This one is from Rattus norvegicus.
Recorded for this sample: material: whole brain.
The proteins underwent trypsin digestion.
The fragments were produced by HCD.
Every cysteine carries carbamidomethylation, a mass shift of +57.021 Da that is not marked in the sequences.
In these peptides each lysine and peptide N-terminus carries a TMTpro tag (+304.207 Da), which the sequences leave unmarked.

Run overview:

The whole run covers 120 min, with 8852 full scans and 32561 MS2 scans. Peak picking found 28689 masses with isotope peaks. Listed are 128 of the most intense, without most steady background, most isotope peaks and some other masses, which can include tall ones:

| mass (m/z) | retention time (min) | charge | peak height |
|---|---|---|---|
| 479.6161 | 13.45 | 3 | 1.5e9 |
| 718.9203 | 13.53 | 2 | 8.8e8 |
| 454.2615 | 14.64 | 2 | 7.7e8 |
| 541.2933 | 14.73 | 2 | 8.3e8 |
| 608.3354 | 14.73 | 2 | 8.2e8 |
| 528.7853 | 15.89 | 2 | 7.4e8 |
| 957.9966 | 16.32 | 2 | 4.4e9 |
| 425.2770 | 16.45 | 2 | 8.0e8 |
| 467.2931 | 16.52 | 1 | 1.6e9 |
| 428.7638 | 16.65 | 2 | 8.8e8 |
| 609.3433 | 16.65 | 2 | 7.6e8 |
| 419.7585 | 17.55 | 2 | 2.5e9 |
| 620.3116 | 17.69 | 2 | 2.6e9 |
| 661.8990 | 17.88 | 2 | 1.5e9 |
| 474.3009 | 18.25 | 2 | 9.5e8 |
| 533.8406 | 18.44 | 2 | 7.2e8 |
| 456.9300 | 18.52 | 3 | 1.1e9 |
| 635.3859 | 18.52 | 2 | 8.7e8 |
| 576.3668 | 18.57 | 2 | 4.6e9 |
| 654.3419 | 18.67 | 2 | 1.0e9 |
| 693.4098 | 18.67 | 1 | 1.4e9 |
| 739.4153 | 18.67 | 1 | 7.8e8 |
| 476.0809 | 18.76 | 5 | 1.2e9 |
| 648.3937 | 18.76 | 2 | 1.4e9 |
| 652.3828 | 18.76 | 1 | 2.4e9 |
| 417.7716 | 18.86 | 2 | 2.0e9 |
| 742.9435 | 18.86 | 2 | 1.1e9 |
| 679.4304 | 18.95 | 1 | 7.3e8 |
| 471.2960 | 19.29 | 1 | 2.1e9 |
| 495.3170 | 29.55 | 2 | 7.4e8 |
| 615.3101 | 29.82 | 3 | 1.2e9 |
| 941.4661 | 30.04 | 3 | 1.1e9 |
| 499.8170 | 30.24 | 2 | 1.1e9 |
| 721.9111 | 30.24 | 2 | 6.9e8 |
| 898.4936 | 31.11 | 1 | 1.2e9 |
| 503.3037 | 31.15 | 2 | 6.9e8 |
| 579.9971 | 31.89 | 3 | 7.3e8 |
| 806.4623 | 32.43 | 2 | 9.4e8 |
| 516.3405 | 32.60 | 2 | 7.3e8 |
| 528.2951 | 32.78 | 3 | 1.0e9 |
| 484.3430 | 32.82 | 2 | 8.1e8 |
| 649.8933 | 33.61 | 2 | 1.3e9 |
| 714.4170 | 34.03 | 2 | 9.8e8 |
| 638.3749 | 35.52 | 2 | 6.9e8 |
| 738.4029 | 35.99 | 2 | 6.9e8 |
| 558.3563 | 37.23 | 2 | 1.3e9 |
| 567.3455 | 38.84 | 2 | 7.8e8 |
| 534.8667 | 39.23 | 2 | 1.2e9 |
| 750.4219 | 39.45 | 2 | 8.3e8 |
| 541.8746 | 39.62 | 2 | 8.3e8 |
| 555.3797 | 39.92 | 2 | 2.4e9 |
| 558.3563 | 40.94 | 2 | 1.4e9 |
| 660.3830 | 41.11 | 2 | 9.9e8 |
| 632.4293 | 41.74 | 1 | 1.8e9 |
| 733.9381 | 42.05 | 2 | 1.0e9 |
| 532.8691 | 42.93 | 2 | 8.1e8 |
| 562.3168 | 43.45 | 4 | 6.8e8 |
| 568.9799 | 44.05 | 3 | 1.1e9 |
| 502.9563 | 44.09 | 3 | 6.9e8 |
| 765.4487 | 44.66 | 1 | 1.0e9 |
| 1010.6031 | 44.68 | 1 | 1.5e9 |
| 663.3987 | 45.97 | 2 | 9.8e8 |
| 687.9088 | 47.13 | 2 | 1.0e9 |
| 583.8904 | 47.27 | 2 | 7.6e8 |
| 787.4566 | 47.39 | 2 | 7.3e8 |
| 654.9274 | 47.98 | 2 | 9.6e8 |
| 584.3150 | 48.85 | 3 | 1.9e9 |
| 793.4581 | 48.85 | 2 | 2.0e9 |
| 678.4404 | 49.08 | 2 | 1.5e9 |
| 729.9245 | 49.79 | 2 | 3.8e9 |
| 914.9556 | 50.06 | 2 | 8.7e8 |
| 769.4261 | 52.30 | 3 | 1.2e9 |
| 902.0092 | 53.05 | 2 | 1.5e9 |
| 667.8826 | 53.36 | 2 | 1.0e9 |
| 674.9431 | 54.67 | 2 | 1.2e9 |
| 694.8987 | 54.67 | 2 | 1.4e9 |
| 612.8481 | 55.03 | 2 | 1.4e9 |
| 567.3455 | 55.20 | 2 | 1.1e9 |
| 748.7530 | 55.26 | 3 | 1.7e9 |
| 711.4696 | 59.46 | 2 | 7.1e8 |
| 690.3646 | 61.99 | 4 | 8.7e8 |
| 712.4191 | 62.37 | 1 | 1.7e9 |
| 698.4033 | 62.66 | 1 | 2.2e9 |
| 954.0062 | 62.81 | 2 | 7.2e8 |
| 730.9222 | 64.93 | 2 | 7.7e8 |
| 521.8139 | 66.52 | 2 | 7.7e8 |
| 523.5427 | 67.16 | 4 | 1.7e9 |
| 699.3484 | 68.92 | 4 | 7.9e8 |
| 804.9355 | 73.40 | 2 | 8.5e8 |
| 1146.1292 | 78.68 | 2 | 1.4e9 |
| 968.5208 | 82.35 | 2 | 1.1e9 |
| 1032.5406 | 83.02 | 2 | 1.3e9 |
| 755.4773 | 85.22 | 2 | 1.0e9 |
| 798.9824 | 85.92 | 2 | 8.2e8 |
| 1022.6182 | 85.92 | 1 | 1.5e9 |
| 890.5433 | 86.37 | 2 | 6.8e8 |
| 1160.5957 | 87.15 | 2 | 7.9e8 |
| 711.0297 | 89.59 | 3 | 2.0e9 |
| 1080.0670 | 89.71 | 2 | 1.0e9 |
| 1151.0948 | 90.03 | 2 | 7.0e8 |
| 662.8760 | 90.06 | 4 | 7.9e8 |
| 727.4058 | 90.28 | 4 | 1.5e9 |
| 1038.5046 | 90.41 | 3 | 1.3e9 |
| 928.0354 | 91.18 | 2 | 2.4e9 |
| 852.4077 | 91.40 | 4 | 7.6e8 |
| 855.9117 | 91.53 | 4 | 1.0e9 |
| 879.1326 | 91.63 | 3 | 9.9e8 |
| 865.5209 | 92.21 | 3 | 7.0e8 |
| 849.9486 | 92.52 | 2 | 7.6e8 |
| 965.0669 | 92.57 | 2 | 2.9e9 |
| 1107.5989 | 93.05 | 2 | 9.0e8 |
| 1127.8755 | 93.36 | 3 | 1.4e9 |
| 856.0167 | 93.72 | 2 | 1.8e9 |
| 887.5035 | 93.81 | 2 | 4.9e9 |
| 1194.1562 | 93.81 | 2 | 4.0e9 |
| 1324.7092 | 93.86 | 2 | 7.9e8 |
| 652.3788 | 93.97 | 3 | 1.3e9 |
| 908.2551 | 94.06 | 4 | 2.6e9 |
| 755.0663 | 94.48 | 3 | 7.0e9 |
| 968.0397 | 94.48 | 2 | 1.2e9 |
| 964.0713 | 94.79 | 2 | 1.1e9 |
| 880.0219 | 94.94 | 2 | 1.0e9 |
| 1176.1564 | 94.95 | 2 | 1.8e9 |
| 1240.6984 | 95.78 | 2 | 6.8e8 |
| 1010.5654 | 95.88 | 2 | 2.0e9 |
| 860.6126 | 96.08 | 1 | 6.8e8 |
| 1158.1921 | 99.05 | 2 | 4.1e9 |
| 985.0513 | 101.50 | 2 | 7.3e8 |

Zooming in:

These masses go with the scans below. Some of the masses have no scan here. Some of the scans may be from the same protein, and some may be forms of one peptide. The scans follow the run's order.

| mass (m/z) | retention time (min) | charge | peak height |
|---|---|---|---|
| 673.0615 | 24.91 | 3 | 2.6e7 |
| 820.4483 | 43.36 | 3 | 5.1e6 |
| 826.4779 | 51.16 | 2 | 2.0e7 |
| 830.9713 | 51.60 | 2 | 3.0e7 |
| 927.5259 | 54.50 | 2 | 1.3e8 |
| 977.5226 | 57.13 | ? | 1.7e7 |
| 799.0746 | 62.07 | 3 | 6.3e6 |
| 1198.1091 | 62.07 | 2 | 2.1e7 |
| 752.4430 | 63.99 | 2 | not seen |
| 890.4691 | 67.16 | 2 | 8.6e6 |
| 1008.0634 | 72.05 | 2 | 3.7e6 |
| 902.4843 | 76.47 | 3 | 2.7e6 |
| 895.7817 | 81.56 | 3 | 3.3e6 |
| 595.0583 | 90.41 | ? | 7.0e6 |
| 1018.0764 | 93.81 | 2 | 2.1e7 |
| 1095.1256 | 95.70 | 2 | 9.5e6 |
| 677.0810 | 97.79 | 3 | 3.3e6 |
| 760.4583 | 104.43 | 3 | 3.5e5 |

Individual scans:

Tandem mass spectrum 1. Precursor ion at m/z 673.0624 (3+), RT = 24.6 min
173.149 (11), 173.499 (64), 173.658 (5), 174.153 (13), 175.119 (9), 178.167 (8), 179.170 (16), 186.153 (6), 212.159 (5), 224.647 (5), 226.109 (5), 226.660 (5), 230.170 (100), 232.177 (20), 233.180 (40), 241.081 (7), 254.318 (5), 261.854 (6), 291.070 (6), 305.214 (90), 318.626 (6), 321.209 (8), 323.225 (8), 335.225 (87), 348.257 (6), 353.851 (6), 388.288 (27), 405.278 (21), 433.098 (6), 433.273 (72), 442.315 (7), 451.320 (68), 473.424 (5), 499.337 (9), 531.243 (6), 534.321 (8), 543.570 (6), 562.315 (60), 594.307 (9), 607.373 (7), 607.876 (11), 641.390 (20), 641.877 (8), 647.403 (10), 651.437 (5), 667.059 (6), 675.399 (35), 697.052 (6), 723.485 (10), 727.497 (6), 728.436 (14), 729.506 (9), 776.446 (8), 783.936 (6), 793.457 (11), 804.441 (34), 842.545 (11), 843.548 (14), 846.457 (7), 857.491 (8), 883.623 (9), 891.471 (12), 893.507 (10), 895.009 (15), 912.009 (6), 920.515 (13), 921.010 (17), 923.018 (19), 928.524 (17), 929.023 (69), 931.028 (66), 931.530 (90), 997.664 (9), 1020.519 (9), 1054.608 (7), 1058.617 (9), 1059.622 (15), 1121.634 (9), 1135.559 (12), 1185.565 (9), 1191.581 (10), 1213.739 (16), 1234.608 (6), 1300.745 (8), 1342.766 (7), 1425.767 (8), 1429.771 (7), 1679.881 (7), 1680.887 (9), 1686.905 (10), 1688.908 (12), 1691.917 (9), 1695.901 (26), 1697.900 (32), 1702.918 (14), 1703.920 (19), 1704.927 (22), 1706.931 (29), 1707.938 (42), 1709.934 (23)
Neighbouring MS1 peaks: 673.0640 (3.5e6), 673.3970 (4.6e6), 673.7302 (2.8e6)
Call: QELESENKK (very strong)
Protein: Unconventional myosin-Va (Myo5a, Q9QYF3) (or a close relative)
Identified fragments:
305.214 tag ion
405.278 a(1)
433.273 b(1)
442.315 y(2)^2
451.320 y(1)
499.337 y(3)^2
534.321 a(2)
562.315 b(2)
607.373 y(5)^2
607.876 y(5)^2+i
647.403 a(3)
667.059 p-18^3
675.399 b(3)
728.436 y(7)^2
776.446 a(4)
783.936 b(8)^2
804.441 b(4)
883.623 y(2)
891.471 b(5)
997.664 y(3)
1020.519 b(6)
1213.739 y(5)

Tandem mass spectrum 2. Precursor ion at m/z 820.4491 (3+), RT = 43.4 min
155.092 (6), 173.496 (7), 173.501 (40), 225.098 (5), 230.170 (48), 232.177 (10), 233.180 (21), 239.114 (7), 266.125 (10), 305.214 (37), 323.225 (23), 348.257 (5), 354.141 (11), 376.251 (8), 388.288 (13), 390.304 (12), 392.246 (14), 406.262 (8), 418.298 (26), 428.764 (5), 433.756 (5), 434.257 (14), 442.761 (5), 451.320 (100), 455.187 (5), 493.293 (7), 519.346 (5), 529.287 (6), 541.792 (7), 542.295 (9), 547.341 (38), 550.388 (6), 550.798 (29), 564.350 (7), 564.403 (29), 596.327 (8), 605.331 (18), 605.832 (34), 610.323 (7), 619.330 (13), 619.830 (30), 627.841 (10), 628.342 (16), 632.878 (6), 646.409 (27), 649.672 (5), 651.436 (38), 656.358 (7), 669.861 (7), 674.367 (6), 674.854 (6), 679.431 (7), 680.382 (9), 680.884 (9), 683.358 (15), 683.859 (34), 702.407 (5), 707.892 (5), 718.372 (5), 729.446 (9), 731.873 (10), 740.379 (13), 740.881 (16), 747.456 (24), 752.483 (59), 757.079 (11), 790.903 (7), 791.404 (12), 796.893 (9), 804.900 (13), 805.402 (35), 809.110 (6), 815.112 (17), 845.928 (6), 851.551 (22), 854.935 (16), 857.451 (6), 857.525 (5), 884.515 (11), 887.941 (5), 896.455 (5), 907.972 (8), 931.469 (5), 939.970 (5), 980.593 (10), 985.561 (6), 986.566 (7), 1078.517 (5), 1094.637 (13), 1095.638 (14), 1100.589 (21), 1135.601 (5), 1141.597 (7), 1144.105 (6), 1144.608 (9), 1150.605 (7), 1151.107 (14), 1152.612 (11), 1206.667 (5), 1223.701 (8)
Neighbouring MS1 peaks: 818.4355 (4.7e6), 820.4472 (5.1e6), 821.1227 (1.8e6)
Call: LEVTHTDHQNEVTSLK (very strong)
Protein: CAP-Gly domain-containing linker protein 1 (Clip1, Q9JK25)
Identified fragments:
239.114 int TH
266.125 int HQ
305.214 tag ion
354.141 int HTD
390.304 a(1)
418.298 b(1)
433.756 b(5)-18^2
442.761 b(5)^2
451.320 y(1)
455.187 int THTD
519.346 a(2)
541.792 b(7)-18^2
542.295 b(7)-18^2+i
547.341 b(2)
550.798 b(7)^2
564.403 y(2)
610.323 b(8)-18^2
619.330 b(8)^2
646.409 b(3)
651.436 y(3)
680.382 y(9)^2
680.884 y(9)^2+i
683.358 b(9)^2
729.446 b(4)-18
740.379 b(10)^2
740.881 b(10)^2+i
747.456 b(4)
752.483 y(4)
804.900 b(11)^2
845.928 b(12)-17^2
851.551 y(5)
884.515 b(5)
980.593 y(6)
985.561 b(6)
986.566 b(6)+i
1094.637 y(7)
1095.638 y(7)+i
1100.589 b(7)

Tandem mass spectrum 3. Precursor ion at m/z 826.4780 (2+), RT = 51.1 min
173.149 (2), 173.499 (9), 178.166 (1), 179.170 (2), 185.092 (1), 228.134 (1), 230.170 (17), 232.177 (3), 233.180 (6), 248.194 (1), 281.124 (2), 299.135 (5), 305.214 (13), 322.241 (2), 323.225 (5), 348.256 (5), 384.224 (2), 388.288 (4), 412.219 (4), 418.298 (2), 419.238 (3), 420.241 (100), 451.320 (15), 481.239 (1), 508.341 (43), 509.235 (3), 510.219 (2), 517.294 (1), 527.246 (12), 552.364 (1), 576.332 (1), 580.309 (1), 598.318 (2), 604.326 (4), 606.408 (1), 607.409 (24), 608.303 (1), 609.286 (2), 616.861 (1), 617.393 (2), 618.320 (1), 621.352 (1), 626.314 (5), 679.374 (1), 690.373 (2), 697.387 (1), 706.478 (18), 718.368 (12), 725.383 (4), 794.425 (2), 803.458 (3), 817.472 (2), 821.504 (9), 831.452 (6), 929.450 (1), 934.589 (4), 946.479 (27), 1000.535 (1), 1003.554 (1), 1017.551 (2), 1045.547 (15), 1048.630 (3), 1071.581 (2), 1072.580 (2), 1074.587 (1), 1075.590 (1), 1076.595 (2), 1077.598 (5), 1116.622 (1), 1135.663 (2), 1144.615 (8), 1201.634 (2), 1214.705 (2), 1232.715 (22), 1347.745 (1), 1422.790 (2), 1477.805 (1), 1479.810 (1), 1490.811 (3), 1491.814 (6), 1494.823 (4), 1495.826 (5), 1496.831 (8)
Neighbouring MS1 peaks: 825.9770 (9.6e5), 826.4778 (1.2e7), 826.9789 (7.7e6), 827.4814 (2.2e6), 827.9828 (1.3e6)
Call: DPSNLDVVGK (very strong)
Protein: Family with sequence similarity 120 member C (Fam120c, A0A8I6A052)
Identified fragments:
185.092 int PS
228.134 int NL
281.124 int PSN-18
299.135 int PSN
305.214 tag ion
412.219 int PSNL
420.241 b(1)
451.320 y(1)
508.341 y(2)
517.294 b(2)
527.246 int PSNLD
576.332 a(3)
604.326 b(3)
607.409 y(3)
616.861 y(9)^2
626.314 int PSNLDV
690.373 a(4)
706.478 y(4)
718.368 b(4)
803.458 a(5)
817.472 p-18^2
821.504 y(5)
831.452 b(5)
929.450 b(6)-17
934.589 y(6)
946.479 b(6)
1017.551 a(7)
1045.547 b(7)
1048.630 y(7)
1116.622 a(8)
1135.663 y(8)
1144.615 b(8)
1201.634 b(9)
1214.705 y(9)-18
1232.715 y(9)

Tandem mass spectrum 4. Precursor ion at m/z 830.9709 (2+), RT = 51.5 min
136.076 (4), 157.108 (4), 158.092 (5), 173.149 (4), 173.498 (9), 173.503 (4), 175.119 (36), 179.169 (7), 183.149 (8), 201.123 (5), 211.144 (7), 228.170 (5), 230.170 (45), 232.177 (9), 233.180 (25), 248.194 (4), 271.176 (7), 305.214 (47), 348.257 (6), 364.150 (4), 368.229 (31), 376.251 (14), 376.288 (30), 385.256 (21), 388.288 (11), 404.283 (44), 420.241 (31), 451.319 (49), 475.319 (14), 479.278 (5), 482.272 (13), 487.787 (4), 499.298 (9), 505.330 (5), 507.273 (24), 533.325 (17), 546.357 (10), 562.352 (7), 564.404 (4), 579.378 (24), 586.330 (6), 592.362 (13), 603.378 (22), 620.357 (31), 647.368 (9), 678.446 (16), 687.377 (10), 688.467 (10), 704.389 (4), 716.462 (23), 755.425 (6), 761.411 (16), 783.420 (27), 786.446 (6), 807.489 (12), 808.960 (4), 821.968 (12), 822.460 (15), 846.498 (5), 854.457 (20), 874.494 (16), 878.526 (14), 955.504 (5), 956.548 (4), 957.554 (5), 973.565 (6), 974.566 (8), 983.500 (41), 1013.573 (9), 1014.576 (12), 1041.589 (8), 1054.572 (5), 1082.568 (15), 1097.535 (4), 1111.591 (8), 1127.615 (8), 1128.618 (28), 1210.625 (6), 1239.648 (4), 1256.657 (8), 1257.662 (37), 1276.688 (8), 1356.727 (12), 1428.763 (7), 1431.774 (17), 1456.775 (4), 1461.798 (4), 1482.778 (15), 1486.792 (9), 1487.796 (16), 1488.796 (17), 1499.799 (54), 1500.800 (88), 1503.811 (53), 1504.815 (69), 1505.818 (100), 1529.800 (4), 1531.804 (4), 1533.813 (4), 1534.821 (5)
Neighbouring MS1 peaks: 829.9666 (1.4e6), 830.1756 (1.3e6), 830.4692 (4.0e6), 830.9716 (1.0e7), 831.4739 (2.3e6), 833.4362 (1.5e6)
Call: DSLYAEVQK (very strong)
Protein: Nuclear receptor ROR-beta (Rorb, P45446)
Identified fragments:
136.076 Imm-Y
305.214 tag ion
364.150 int YAE
420.241 b(1)
451.319 y(1)
479.278 a(2)
507.273 b(2)
562.352 y(2)-17
579.378 y(2)
592.362 a(3)
620.357 b(3)
678.446 y(3)
755.425 a(4)
783.420 b(4)
807.489 y(4)
821.968 p-18^2
822.460 p-17^2
854.457 b(5)
878.526 y(5)
955.504 a(6)
983.500 b(6)
1041.589 y(6)
1054.572 a(7)
1082.568 b(7)
1210.625 b(8)

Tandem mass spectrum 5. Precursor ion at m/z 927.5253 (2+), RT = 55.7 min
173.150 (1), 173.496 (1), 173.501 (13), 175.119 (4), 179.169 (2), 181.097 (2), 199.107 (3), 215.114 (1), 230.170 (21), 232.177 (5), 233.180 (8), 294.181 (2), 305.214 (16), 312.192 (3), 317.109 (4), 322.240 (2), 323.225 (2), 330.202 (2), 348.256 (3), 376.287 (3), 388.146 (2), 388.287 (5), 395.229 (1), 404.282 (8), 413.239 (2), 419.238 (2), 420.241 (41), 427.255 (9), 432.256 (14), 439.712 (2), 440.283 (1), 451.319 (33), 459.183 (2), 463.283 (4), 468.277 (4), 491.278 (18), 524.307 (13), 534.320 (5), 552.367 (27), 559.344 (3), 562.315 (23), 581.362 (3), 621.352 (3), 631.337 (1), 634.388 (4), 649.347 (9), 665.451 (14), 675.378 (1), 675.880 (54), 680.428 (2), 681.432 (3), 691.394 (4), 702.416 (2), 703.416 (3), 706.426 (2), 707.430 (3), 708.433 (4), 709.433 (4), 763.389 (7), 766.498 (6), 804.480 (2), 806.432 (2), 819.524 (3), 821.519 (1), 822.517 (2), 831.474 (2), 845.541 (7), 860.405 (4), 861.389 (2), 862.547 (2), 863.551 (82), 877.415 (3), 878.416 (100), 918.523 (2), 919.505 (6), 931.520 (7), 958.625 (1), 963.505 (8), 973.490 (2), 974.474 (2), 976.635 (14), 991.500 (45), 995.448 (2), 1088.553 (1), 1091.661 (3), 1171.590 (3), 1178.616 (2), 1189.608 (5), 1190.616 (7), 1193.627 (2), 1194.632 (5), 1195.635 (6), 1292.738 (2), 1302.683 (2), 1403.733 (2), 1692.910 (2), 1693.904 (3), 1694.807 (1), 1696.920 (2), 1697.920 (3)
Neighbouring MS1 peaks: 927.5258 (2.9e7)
Call: DAASNDIPTLTK (very strong)
Protein: Reticulon-4 (Rtn4, Q9JK11)
Identified fragments:
181.097 int PT-18
199.107 int PT
294.181 int IPT-18
305.214 tag ion
312.192 int IPT
317.109 int SND
388.146 int ASND
413.239 int PTLT
420.241 b(1)
451.319 y(1)
463.283 a(2)
491.278 b(2)
534.320 a(3)
552.367 y(2)
562.315 b(3)
621.352 a(4)
631.337 b(4)-18
649.347 b(4)
665.451 y(3)
763.389 b(5)
766.498 y(4)
845.541 y(5)-18
860.405 b(6)-18
861.389 b(6)-17
863.551 y(5)
878.416 b(6)
918.523 p-18^2
958.625 y(6)-18
963.505 a(7)
973.490 b(7)-18
974.474 b(7)-17
976.635 y(6)
991.500 b(7)
1088.553 b(8)
1091.661 y(7)
1171.590 b(9)-18
1189.608 b(9)
1190.616 b(9)+i
1292.738 y(9)
1302.683 b(10)
1403.733 b(11)

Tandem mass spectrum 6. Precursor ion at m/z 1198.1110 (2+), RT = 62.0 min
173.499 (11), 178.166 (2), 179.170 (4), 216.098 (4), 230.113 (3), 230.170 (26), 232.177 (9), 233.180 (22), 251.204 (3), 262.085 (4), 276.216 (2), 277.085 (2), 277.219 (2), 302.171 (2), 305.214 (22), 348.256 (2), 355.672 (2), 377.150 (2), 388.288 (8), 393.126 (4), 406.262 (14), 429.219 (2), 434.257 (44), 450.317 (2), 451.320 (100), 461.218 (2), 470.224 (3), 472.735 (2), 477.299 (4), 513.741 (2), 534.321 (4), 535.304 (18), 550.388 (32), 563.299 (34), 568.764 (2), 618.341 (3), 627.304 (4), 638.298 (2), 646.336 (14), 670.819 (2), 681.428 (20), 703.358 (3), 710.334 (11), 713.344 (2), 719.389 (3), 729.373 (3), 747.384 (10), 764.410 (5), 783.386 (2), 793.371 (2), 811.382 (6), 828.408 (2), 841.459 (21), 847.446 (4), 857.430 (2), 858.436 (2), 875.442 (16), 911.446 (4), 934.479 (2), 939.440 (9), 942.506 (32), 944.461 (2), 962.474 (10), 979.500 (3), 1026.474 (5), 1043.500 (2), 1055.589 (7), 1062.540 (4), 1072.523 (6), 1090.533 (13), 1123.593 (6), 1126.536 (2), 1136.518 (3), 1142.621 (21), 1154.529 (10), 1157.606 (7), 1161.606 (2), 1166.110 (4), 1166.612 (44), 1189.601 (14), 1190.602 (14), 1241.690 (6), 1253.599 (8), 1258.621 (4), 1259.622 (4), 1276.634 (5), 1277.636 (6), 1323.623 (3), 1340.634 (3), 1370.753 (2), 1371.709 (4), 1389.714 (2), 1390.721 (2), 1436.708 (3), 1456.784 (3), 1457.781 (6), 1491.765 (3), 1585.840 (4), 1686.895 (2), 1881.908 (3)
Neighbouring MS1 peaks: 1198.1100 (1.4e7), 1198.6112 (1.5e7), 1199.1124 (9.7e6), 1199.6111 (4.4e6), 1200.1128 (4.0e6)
Call: EEM[+15.9949]TQSQVSITCMVK (very strong)
Protein: Ig gamma-2A chain C region (Igg-2a, P20760)
Identified fragments:
216.098 int QS
230.113 int TQ
262.085 int TC
277.085 int EM[+15.9949]
302.171 int SIT
305.214 tag ion
377.150 int M[+15.9949]TQ
393.126 int TCM
406.262 a(1)
434.257 b(1)
451.320 y(1)
535.304 a(2)
550.388 y(2)
563.299 b(2)
646.336 b(3)-64
681.428 y(3)
710.334 b(3)
747.384 b(4)-64
783.386 a(4)
793.371 b(4)-18
811.382 b(4)
841.459 y(4)
875.442 b(5)-64
911.446 a(5)
939.440 b(5)
942.506 y(5)
962.474 b(6)-64
1026.474 b(6)
1055.589 y(6)
1090.533 b(7)-64
1126.536 a(7)
1136.518 b(7)-18
1142.621 y(7)
1154.529 b(7)
1166.110 p-64^2
1189.601 p-17^2
1241.690 y(8)
1253.599 b(8)
1276.634 b(9)-64
1277.636 b(9)-64+i
1340.634 b(9)
1389.714 b(10)-64
1390.721 b(10)-64+i
1456.784 y(10)

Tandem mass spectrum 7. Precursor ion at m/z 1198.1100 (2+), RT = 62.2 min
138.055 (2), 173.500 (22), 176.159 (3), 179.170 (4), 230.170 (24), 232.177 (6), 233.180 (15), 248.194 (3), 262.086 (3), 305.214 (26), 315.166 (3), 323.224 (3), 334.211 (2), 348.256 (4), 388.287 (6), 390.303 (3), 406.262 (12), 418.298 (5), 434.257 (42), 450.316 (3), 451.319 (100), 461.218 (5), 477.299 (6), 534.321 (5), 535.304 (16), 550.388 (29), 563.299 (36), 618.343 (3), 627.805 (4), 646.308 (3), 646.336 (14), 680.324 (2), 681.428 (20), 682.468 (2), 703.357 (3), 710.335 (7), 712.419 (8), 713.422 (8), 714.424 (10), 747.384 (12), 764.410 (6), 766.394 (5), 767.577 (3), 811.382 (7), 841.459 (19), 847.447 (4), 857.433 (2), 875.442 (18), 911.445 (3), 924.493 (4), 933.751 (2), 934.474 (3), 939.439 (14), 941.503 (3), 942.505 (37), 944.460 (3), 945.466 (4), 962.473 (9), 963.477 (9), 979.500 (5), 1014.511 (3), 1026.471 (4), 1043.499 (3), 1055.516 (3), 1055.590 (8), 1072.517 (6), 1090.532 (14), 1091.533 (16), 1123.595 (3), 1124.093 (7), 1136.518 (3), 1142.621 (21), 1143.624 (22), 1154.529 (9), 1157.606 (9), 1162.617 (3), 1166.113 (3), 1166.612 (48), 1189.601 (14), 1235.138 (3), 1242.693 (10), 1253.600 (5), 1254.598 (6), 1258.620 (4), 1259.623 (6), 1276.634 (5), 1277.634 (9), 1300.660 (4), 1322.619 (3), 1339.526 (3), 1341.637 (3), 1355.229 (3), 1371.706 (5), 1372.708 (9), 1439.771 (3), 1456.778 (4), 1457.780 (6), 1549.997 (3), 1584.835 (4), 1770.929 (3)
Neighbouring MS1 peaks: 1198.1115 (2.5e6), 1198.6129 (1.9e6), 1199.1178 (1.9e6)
Same precursor as scan 6 and at about the same time. Recurring here: that scan's y(1), y(2), y(3), y(4), y(5), y(6), y(7) and y(10).
Call: EEM[+15.9949]TQSQVSITCMVK (very strong)
Protein: Ig gamma-2A chain C region (Igg-2a, P20760)
Identified fragments:
262.086 int TC
305.214 tag ion
315.166 int SQV
406.262 a(1)
434.257 b(1)
451.319 y(1)
535.304 a(2)
550.388 y(2)
563.299 b(2)
646.336 b(3)-64
681.428 y(3)
710.335 b(3)
747.384 b(4)-64
811.382 b(4)
841.459 y(4)
875.442 b(5)-64
911.445 a(5)
924.493 y(5)-18
939.439 b(5)
942.505 y(5)
962.473 b(6)-64
963.477 b(6)-64+i
1026.471 b(6)
1055.590 y(6)
1090.532 b(7)-64
1091.533 b(7)-64+i
1136.518 b(7)-18
1142.621 y(7)
1143.624 y(7)+i
1154.529 b(7)
1166.113 p-64^2
1189.601 p-17^2
1253.600 b(8)
1254.598 b(8)+i
1276.634 b(9)-64
1322.619 b(9)-18
1456.778 y(10)
1457.780 y(10)+i
1584.835 y(11)

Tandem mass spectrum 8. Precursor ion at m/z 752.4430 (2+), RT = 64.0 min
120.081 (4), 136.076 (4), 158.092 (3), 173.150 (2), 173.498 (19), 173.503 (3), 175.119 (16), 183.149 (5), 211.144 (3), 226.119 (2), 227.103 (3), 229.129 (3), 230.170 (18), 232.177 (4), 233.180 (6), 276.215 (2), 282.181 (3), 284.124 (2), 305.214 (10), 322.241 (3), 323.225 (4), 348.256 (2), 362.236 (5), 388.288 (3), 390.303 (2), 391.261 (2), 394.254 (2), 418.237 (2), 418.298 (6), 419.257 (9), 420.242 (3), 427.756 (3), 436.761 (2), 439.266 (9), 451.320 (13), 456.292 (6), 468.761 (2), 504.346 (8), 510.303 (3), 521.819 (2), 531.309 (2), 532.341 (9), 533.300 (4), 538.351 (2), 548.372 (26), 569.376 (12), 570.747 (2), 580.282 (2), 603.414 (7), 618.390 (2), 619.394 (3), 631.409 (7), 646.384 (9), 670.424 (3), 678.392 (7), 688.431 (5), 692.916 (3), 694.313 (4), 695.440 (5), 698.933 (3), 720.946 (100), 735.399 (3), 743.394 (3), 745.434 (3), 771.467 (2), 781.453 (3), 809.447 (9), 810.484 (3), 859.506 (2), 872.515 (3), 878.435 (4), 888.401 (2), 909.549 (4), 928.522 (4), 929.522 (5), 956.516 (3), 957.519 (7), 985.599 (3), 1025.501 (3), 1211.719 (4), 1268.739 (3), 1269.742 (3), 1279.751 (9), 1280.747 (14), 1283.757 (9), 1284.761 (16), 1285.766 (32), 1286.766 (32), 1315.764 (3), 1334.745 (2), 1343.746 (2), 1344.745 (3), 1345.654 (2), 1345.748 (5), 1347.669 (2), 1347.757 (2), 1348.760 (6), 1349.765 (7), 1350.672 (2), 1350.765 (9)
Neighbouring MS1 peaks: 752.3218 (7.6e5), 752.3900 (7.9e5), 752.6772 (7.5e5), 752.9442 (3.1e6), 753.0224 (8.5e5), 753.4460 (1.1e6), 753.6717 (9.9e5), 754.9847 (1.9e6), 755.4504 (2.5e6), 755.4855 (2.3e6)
Call: NGGLYFPK (strong)
Protein: Glycine amidinotransferase, mitochondrial (Gatm, P50442)
Identified fragments:
120.081 Imm-F
136.076 Imm-Y
305.214 tag ion
391.261 a(1)
419.257 b(1)
451.320 y(1)
533.300 b(3)
548.372 y(2)
618.390 a(4)
646.384 b(4)
695.440 y(3)
781.453 a(5)
809.447 b(5)
928.522 a(6)
956.516 b(6)

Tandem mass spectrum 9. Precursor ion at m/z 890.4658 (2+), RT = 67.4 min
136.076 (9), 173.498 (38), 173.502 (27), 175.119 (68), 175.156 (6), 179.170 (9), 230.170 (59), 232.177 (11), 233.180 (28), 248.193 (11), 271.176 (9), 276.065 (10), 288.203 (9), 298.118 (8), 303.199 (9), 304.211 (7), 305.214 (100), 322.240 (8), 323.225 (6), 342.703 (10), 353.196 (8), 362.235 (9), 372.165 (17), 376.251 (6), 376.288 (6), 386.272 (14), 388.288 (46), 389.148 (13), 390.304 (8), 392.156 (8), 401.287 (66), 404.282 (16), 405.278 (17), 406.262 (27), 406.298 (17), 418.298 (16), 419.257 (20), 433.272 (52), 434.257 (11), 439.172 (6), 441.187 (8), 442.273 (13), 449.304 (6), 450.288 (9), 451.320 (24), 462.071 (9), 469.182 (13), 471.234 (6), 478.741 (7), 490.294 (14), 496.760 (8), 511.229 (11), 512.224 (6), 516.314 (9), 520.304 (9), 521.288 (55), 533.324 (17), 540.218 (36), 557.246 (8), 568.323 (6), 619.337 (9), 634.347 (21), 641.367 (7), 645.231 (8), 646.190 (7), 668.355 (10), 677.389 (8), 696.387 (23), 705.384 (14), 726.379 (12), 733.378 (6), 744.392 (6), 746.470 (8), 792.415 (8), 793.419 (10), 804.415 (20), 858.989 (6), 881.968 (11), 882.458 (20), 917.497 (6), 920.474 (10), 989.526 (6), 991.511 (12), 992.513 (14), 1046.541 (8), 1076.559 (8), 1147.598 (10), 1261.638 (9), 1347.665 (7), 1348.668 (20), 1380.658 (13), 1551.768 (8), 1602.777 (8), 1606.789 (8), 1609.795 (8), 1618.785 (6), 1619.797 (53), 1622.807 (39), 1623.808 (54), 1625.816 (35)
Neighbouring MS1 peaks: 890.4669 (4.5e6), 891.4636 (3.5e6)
Call: QSNASQALCDIIR (very strong)
Protein: Protein phosphatase 6, regulatory subunit 2 (Ppp6r2, A0A0G2JV49)
Identified fragments:
175.119 y(1)
271.176 y(2)-17
288.203 y(2)
305.214 tag ion
401.287 y(3)
405.278 a(1)
433.272 b(1)
516.314 y(4)
520.304 b(2)
634.347 b(3)
677.389 a(4)
705.384 b(4)
792.415 b(5)
920.474 b(6)
991.511 b(7)
992.513 b(7)+i
1347.665 y(12)

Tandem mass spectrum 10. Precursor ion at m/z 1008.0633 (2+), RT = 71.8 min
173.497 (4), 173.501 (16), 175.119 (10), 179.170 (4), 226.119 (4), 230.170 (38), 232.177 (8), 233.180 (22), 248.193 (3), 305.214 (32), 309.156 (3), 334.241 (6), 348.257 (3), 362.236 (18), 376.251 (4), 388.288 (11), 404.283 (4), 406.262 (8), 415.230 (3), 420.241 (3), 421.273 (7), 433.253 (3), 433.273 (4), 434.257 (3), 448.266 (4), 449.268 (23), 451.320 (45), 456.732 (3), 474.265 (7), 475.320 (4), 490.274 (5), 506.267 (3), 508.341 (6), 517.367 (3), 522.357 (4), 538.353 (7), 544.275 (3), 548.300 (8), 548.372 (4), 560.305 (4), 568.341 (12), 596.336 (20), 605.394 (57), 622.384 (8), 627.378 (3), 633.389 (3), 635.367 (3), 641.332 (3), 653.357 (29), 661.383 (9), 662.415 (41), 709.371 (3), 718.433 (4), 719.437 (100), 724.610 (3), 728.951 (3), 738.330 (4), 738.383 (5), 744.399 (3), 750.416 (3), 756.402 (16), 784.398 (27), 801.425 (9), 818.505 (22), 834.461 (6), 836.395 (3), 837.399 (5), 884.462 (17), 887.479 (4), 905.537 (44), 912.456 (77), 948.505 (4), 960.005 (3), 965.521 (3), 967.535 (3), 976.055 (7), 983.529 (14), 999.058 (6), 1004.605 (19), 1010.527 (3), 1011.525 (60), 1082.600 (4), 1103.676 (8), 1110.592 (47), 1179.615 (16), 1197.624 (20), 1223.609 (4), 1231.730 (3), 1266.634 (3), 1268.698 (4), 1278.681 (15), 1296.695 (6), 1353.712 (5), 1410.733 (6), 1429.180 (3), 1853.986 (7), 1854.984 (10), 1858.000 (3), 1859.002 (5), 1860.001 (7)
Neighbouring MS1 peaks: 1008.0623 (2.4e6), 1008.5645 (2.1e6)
Call: GSFGMQVVSVGGPGK (very strong)
Protein: Family with sequence similarity 120 member C (Fam120c, A0A8I6A052)
Identified fragments:
305.214 tag ion
334.241 a(1)
362.236 b(1)
421.273 a(2)
449.268 b(2)
451.320 y(1)
508.341 y(2)
568.341 a(3)
596.336 b(3)
605.394 y(3)
653.357 b(4)
662.415 y(4)
719.437 y(5)
756.402 a(5)
784.398 b(5)
818.505 y(6)
884.462 a(6)
905.537 y(7)
912.456 b(6)
983.529 a(7)
999.058 p-18^2
1004.605 y(8)
1011.525 b(7)
1082.600 a(8)
1103.676 y(9)
1110.592 b(8)
1179.615 b(9)-18
1197.624 b(9)
1231.730 y(10)
1268.698 a(10)
1278.681 b(10)-18
1296.695 b(10)
1353.712 b(11)
1410.733 b(12)

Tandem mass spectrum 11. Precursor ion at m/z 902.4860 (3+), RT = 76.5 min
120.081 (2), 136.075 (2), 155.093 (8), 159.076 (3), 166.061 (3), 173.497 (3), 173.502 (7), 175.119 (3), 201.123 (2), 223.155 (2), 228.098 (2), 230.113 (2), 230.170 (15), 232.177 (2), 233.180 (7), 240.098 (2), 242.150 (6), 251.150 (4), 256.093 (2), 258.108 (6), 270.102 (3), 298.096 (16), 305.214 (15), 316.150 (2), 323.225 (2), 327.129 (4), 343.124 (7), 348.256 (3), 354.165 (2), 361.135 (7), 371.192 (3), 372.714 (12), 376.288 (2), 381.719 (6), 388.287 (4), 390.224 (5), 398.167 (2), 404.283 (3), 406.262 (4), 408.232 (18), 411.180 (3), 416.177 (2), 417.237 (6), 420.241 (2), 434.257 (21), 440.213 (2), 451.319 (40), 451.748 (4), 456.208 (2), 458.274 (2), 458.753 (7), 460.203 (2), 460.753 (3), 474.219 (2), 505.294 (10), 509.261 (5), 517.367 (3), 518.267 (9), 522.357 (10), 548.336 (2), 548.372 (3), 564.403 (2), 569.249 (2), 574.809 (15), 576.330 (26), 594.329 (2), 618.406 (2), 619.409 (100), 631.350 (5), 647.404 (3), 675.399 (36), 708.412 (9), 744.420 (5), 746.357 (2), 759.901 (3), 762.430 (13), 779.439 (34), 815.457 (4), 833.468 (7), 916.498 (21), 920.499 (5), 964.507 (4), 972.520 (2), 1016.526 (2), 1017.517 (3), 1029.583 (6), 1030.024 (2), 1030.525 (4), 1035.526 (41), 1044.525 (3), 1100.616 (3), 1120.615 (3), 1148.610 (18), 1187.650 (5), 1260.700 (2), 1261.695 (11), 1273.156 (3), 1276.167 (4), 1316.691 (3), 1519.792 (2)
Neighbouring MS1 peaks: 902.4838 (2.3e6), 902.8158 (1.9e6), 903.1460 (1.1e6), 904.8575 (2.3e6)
Call: EAAVSASDILQESAIHCPAK (very strong)
Protein: Protein CUSTOS (Custos, Q5I034)
Identified fragments:
159.076 int SA
223.155 int IH-28
230.113 int QE-28
240.098 int QE-18
242.150 int LQ
251.150 int IH
258.108 int QE
270.102 int HC-28
298.096 int HC
305.214 tag ion
316.150 int SDI
361.135 int SASD
371.192 int LQE
390.224 y(4)^2
406.262 a(1)
411.180 int IHC
416.177 int QESA
434.257 b(1)
451.319 y(1)
458.753 y(5)^2
505.294 b(2)
522.357 y(2)
548.336 a(3)
576.330 b(3)
594.329 y(8)^2
619.409 y(3)
647.404 a(4)
675.399 b(4)
744.420 b(5)-18
762.430 b(5)
779.439 y(4)
815.457 b(6)-18
833.468 b(6)
916.498 y(5)
920.499 b(7)
972.520 y(15)^2
1017.517 b(8)-18
1029.583 y(6)
1035.526 b(8)
1100.616 y(7)
1120.615 a(9)
1148.610 b(9)
1187.650 y(8)
1261.695 b(10)
1316.691 y(9)

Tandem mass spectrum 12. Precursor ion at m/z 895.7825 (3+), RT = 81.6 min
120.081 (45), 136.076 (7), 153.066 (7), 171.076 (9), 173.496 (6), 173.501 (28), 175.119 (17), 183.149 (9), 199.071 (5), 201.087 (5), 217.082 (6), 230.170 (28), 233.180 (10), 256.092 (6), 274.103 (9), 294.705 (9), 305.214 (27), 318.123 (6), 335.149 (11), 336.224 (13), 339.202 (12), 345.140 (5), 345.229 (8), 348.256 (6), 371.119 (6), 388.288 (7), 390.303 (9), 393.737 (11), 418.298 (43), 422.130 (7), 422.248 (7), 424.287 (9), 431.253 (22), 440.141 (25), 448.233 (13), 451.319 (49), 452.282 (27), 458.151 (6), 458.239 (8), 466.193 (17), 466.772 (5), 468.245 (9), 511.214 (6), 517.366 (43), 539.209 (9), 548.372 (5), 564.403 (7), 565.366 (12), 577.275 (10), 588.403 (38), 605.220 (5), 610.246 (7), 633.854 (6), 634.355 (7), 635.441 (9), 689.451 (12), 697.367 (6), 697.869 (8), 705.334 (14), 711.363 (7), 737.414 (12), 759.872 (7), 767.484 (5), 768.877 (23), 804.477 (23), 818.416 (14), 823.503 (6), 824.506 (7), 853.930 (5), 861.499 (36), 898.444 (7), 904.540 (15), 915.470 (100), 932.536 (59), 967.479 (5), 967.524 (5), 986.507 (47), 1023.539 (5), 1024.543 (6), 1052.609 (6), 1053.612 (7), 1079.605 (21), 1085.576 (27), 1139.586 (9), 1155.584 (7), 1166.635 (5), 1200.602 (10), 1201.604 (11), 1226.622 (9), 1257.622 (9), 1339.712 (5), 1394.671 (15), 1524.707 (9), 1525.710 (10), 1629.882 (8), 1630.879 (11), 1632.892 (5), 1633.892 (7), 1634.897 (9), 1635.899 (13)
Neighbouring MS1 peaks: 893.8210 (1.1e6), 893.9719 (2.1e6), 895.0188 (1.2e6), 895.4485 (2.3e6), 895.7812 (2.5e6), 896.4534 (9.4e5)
Call: LVATDGAFSM[+15.9949]DGDVAPLQEICR (strong)
Protein: Glycine C-acetyltransferase (Gcat, A0A0G2K2Q2)
Identified fragments:
120.081 Imm-F
175.119 y(1)
199.071 int TD-18
217.082 int TD
256.092 int TDG-18
274.103 int TDG
305.214 tag ion
318.123 y(2)-17
335.149 y(2)
339.202 int PLQ
345.140 int ATDG
390.303 a(1)
418.298 b(1)
448.233 y(3)
458.239 y(7)^2
468.245 int PLQE
517.366 b(2)
577.275 y(4)
588.403 b(3)
689.451 b(4)
705.334 y(5)
804.477 b(5)
818.416 y(6)
861.499 b(6)
898.444 y(7)-17
904.540 a(7)
915.470 y(7)
932.536 b(7)
986.507 y(8)
1079.605 b(8)
1085.576 y(9)
1166.635 b(9)
1200.602 y(10)
1201.604 y(10)+i
1257.622 y(11)
Looks chimeric with: FLGDSAAGMAIK/2 at m/z 895.01, with y(1) 451.319, y(2) 564.403, b(2) 565.366, y(3) 635.441, b(4) 737.414, y(5) 823.503, b(8) 1023.539, y(8) 1052.609

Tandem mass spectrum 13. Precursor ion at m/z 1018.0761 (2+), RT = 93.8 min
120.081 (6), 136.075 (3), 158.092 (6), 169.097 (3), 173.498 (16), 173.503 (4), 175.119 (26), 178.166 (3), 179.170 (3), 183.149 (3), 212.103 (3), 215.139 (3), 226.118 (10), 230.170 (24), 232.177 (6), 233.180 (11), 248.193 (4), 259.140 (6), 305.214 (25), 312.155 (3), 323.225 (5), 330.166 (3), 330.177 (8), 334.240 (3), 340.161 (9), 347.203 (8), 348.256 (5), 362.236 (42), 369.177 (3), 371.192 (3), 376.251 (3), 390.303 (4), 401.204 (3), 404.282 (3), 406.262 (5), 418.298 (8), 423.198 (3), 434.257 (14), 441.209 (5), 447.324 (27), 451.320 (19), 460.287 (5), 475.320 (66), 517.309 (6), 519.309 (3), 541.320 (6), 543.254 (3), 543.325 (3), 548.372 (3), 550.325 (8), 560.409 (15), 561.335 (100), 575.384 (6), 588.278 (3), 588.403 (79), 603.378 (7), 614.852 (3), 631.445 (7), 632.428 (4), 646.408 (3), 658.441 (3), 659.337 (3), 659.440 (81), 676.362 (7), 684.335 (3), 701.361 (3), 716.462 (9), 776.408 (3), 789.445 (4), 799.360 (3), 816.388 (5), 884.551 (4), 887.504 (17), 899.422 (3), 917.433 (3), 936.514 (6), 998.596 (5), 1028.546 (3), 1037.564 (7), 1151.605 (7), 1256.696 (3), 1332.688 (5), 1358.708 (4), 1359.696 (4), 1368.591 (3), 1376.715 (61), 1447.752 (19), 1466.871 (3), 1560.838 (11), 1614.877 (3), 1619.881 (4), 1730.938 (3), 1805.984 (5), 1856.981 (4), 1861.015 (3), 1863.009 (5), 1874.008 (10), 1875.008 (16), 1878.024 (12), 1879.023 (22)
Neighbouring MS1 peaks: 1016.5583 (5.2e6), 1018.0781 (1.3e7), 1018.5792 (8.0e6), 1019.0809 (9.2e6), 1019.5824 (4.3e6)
Call: GLLAPQNTFLDTIATR (very strong)
Protein: Voltage-gated inwardly rectifying potassium channel KCNH3 (Kcnh3, O89047) (or a close relative)
Identified fragments:
120.081 Imm-F
158.092 y(1)-17
169.097 int AP
175.119 y(1)
215.139 int TI
226.118 int PQ
259.140 y(2)-17
305.214 tag ion
312.155 int LDT-18
330.166 int LDT
330.177 y(3)-17
334.240 a(1)
340.161 int PQN
347.203 y(3)
362.236 b(1)
401.204 int DTIA
441.209 int PQNT
447.324 a(2)
460.287 y(4)
475.320 b(2)
543.325 y(5)-18
560.409 a(3)
561.335 y(5)
588.278 int PQNTF
588.403 b(3)
631.445 a(4)
659.337 y(6)-17
659.440 b(4)
676.362 y(6)
701.361 int PQNTFL
789.445 y(7)
884.551 b(6)
936.514 y(8)
998.596 b(7)
1037.564 y(9)
1151.605 y(10)
1358.708 y(12)-18
1359.696 y(12)-17
1376.715 y(12)
1447.752 y(13)
1560.838 y(14)

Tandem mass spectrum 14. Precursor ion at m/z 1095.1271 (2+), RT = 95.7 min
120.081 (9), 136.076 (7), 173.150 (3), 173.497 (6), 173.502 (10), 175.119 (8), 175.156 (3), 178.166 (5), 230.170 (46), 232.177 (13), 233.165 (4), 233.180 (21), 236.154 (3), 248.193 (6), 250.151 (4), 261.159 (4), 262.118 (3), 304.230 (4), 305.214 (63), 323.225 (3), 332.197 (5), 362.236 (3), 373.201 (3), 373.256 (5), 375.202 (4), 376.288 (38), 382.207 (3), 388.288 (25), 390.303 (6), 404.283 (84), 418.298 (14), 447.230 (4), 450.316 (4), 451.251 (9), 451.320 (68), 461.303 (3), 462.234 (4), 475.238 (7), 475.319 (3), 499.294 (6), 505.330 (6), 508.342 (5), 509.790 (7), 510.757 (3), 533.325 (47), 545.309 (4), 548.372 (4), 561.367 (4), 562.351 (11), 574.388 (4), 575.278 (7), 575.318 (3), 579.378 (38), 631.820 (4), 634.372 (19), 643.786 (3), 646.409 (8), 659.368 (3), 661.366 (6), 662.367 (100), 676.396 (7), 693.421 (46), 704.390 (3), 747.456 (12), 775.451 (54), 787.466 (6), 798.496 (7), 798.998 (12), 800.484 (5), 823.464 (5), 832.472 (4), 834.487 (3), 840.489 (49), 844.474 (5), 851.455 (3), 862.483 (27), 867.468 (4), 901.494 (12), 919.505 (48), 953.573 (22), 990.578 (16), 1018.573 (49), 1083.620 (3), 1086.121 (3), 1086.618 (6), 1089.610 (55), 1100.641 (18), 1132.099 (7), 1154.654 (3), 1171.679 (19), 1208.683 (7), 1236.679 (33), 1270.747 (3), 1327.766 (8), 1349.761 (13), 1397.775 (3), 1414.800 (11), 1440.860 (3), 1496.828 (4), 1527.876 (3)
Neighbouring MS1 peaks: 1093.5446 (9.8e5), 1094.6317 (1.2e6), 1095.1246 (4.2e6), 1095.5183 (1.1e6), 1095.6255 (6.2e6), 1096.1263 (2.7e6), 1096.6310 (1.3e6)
Call: VEEISGVAFIFNQK (very strong)
Protein: F-actin monooxygenase (Mical3, A0A8I6A4K7)
Identified fragments:
120.081 Imm-F
233.165 int FI-28
261.159 int FI
262.118 int FN
305.214 tag ion
332.197 int AFI
375.202 int IFN
376.288 a(1)
404.283 b(1)
451.320 y(1)
505.330 a(2)
533.325 b(2)
561.367 y(2)-18
562.351 y(2)-17
579.378 y(2)
634.372 a(3)
662.367 b(3)
676.396 y(3)-17
693.421 y(3)
747.456 a(4)
775.451 b(4)
823.464 y(4)-17
834.487 a(5)
840.489 y(4)
844.474 b(5)-18
862.483 b(5)
901.494 b(6)-18
919.505 b(6)
953.573 y(5)
990.578 a(7)
1018.573 b(7)
1083.620 y(6)-17
1086.121 p-18^2
1086.618 p-17^2
1089.610 b(8)
1100.641 y(6)
1154.654 y(7)-17
1171.679 y(7)
1208.683 a(9)
1236.679 b(9)
1270.747 y(8)
1327.766 y(9)
1349.761 b(10)
1397.775 y(10)-17
1414.800 y(10)
1496.828 b(11)
1527.876 y(11)

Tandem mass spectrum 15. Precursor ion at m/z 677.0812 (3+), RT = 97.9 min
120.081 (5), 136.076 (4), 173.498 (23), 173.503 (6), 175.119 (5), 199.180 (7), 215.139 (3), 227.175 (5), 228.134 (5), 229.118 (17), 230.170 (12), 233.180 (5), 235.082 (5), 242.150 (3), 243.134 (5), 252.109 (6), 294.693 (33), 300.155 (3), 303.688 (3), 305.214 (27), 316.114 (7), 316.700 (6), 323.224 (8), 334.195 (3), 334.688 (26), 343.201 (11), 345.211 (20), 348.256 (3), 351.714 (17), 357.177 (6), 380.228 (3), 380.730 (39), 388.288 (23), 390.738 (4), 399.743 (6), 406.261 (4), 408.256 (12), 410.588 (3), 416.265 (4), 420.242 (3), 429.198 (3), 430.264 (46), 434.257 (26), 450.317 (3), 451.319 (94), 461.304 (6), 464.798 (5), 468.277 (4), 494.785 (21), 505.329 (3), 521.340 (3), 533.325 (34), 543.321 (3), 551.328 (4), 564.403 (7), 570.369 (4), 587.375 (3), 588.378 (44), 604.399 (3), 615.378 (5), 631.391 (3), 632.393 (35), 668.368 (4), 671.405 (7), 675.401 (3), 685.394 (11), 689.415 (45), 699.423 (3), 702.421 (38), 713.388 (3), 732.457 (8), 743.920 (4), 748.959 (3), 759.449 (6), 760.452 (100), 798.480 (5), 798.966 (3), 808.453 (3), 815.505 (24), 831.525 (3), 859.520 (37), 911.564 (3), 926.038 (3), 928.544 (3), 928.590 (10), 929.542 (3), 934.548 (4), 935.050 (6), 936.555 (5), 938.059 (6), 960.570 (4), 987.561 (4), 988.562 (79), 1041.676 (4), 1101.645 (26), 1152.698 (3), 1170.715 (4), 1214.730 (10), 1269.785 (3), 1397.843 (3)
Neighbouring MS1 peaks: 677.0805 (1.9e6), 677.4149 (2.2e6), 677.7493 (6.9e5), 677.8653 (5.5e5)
Call: EVVGAVELLLNHK (very strong)
Protein: Short transient receptor potential channel 4 (Trpc4, O35119)
Identified fragments:
199.180 int LL-28
215.139 int EL-28
227.175 int LL
228.134 int LN
229.118 int VE
243.134 int EL
252.109 int NH
294.693 y(2)^2
300.155 int AVE
305.214 tag ion
343.201 y(3)-17^2
351.714 y(3)^2
357.177 int GAVE
399.743 y(4)-17^2
406.261 a(1)
408.256 y(4)^2
434.257 b(1)
451.319 y(1)
464.798 y(5)^2
505.329 a(2)
521.340 y(6)^2
533.325 b(2)
570.369 y(2)-18
588.378 y(2)
604.399 a(3)
632.393 b(3)
671.405 p-17^3
685.394 y(3)-17
689.415 b(4)
699.423 y(10)^2
702.421 y(3)
732.457 a(5)
748.959 y(11)^2
760.452 b(5)
815.505 y(4)
831.525 a(6)
859.520 b(6)
911.564 y(5)-17
928.590 y(5)
960.570 a(7)
988.562 b(7)
1041.676 y(6)
1101.645 b(8)
1152.698 y(7)-18
1170.715 y(7)
1214.730 b(9)
1269.785 y(8)
1397.843 y(10)

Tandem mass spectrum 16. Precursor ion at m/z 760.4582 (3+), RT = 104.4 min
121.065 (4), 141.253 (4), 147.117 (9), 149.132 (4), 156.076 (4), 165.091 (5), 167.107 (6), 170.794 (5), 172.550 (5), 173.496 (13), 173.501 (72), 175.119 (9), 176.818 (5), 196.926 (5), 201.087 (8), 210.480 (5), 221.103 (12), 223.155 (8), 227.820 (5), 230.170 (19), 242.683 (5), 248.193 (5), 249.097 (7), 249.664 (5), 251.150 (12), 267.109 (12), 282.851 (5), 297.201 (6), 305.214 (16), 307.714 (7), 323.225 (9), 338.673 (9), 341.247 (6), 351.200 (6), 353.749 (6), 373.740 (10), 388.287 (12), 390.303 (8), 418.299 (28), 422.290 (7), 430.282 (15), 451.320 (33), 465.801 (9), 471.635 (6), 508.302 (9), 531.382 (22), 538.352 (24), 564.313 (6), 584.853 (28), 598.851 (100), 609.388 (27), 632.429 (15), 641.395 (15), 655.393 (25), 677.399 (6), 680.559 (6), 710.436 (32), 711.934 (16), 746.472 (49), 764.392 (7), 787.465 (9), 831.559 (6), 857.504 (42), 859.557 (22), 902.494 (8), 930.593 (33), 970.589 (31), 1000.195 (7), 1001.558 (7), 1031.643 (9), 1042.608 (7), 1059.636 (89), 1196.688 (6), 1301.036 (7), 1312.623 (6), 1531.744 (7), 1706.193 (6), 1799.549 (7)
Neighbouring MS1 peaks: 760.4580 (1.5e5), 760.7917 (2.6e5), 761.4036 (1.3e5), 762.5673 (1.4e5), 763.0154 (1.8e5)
Call: LITNLAEHILFTASK (very strong)
Protein: Glycerol-3-phosphate acyltransferase 1, mitochondrial (Gpam, A6JHY2)
Identified fragments:
201.087 int AE
223.155 int HI-28
249.097 int EH-18
251.150 int HI
267.109 int EH
305.214 tag ion
390.303 a(1)
418.299 b(1)
451.320 y(1)
531.382 b(2)
538.352 y(2)
598.851 b(8)^2
609.388 y(3)
632.429 b(3)
655.393 b(9)^2
710.436 y(4)
711.934 b(10)^2
746.472 b(4)
831.559 a(5)
857.504 y(5)
859.557 b(5)
930.593 b(6)
970.589 y(6)
1031.643 a(7)
1042.608 b(7)-17
1059.636 b(7)
1196.688 b(8)

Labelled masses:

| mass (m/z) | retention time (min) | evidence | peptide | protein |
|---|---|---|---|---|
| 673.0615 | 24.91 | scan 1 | QELESENKK | Myo5a (or a close relative) |
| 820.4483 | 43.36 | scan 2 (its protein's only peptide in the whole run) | LEVTHTDHQNEVTSLK | Clip1 (rests on one peptide) |
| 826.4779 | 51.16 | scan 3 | DPSNLDVVGK | Fam120c |
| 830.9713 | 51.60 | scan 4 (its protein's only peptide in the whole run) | DSLYAEVQK | Rorb (rests on one peptide) |
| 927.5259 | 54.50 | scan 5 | DAASNDIPTLTK | Rtn4 |
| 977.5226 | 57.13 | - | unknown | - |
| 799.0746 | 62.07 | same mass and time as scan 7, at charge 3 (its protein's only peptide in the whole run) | EEM[+15.9949]TQSQVSITCMVK | Igg-2a (rests on one peptide) |
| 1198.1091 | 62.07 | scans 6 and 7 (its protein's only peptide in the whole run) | EEM[+15.9949]TQSQVSITCMVK | Igg-2a (rests on one peptide) |
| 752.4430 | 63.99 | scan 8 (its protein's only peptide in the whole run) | NGGLYFPK | Gatm (rests on one peptide) |
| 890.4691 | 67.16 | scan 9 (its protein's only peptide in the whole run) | QSNASQALCDIIR | Ppp6r2 (rests on one peptide) |
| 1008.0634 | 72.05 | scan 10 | GSFGMQVVSVGGPGK | Fam120c |
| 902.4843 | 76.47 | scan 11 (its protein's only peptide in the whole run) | EAAVSASDILQESAIHCPAK | Custos (rests on one peptide) |
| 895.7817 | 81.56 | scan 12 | LVATDGAFSM[+15.9949]DGDVAPLQEICR | Gcat |
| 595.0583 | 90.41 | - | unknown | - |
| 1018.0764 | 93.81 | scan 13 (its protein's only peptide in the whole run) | GLLAPQNTFLDTIATR | Kcnh3 (or a close relative) (rests on one peptide) |
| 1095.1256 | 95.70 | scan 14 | VEEISGVAFIFNQK | Mical3 |
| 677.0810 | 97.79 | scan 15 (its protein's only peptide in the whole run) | EVVGAVELLLNHK | Trpc4 (rests on one peptide) |
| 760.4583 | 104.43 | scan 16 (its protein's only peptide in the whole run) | LITNLAEHILFTASK | Gpam (rests on one peptide) |

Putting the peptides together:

- Scans 3 and 10: 2 peptides of Family with sequence similarity 120 member C (Fam120c, A0A8I6A052). These scans cover residues 504-513 and 1111-1125 of its 1229 residues.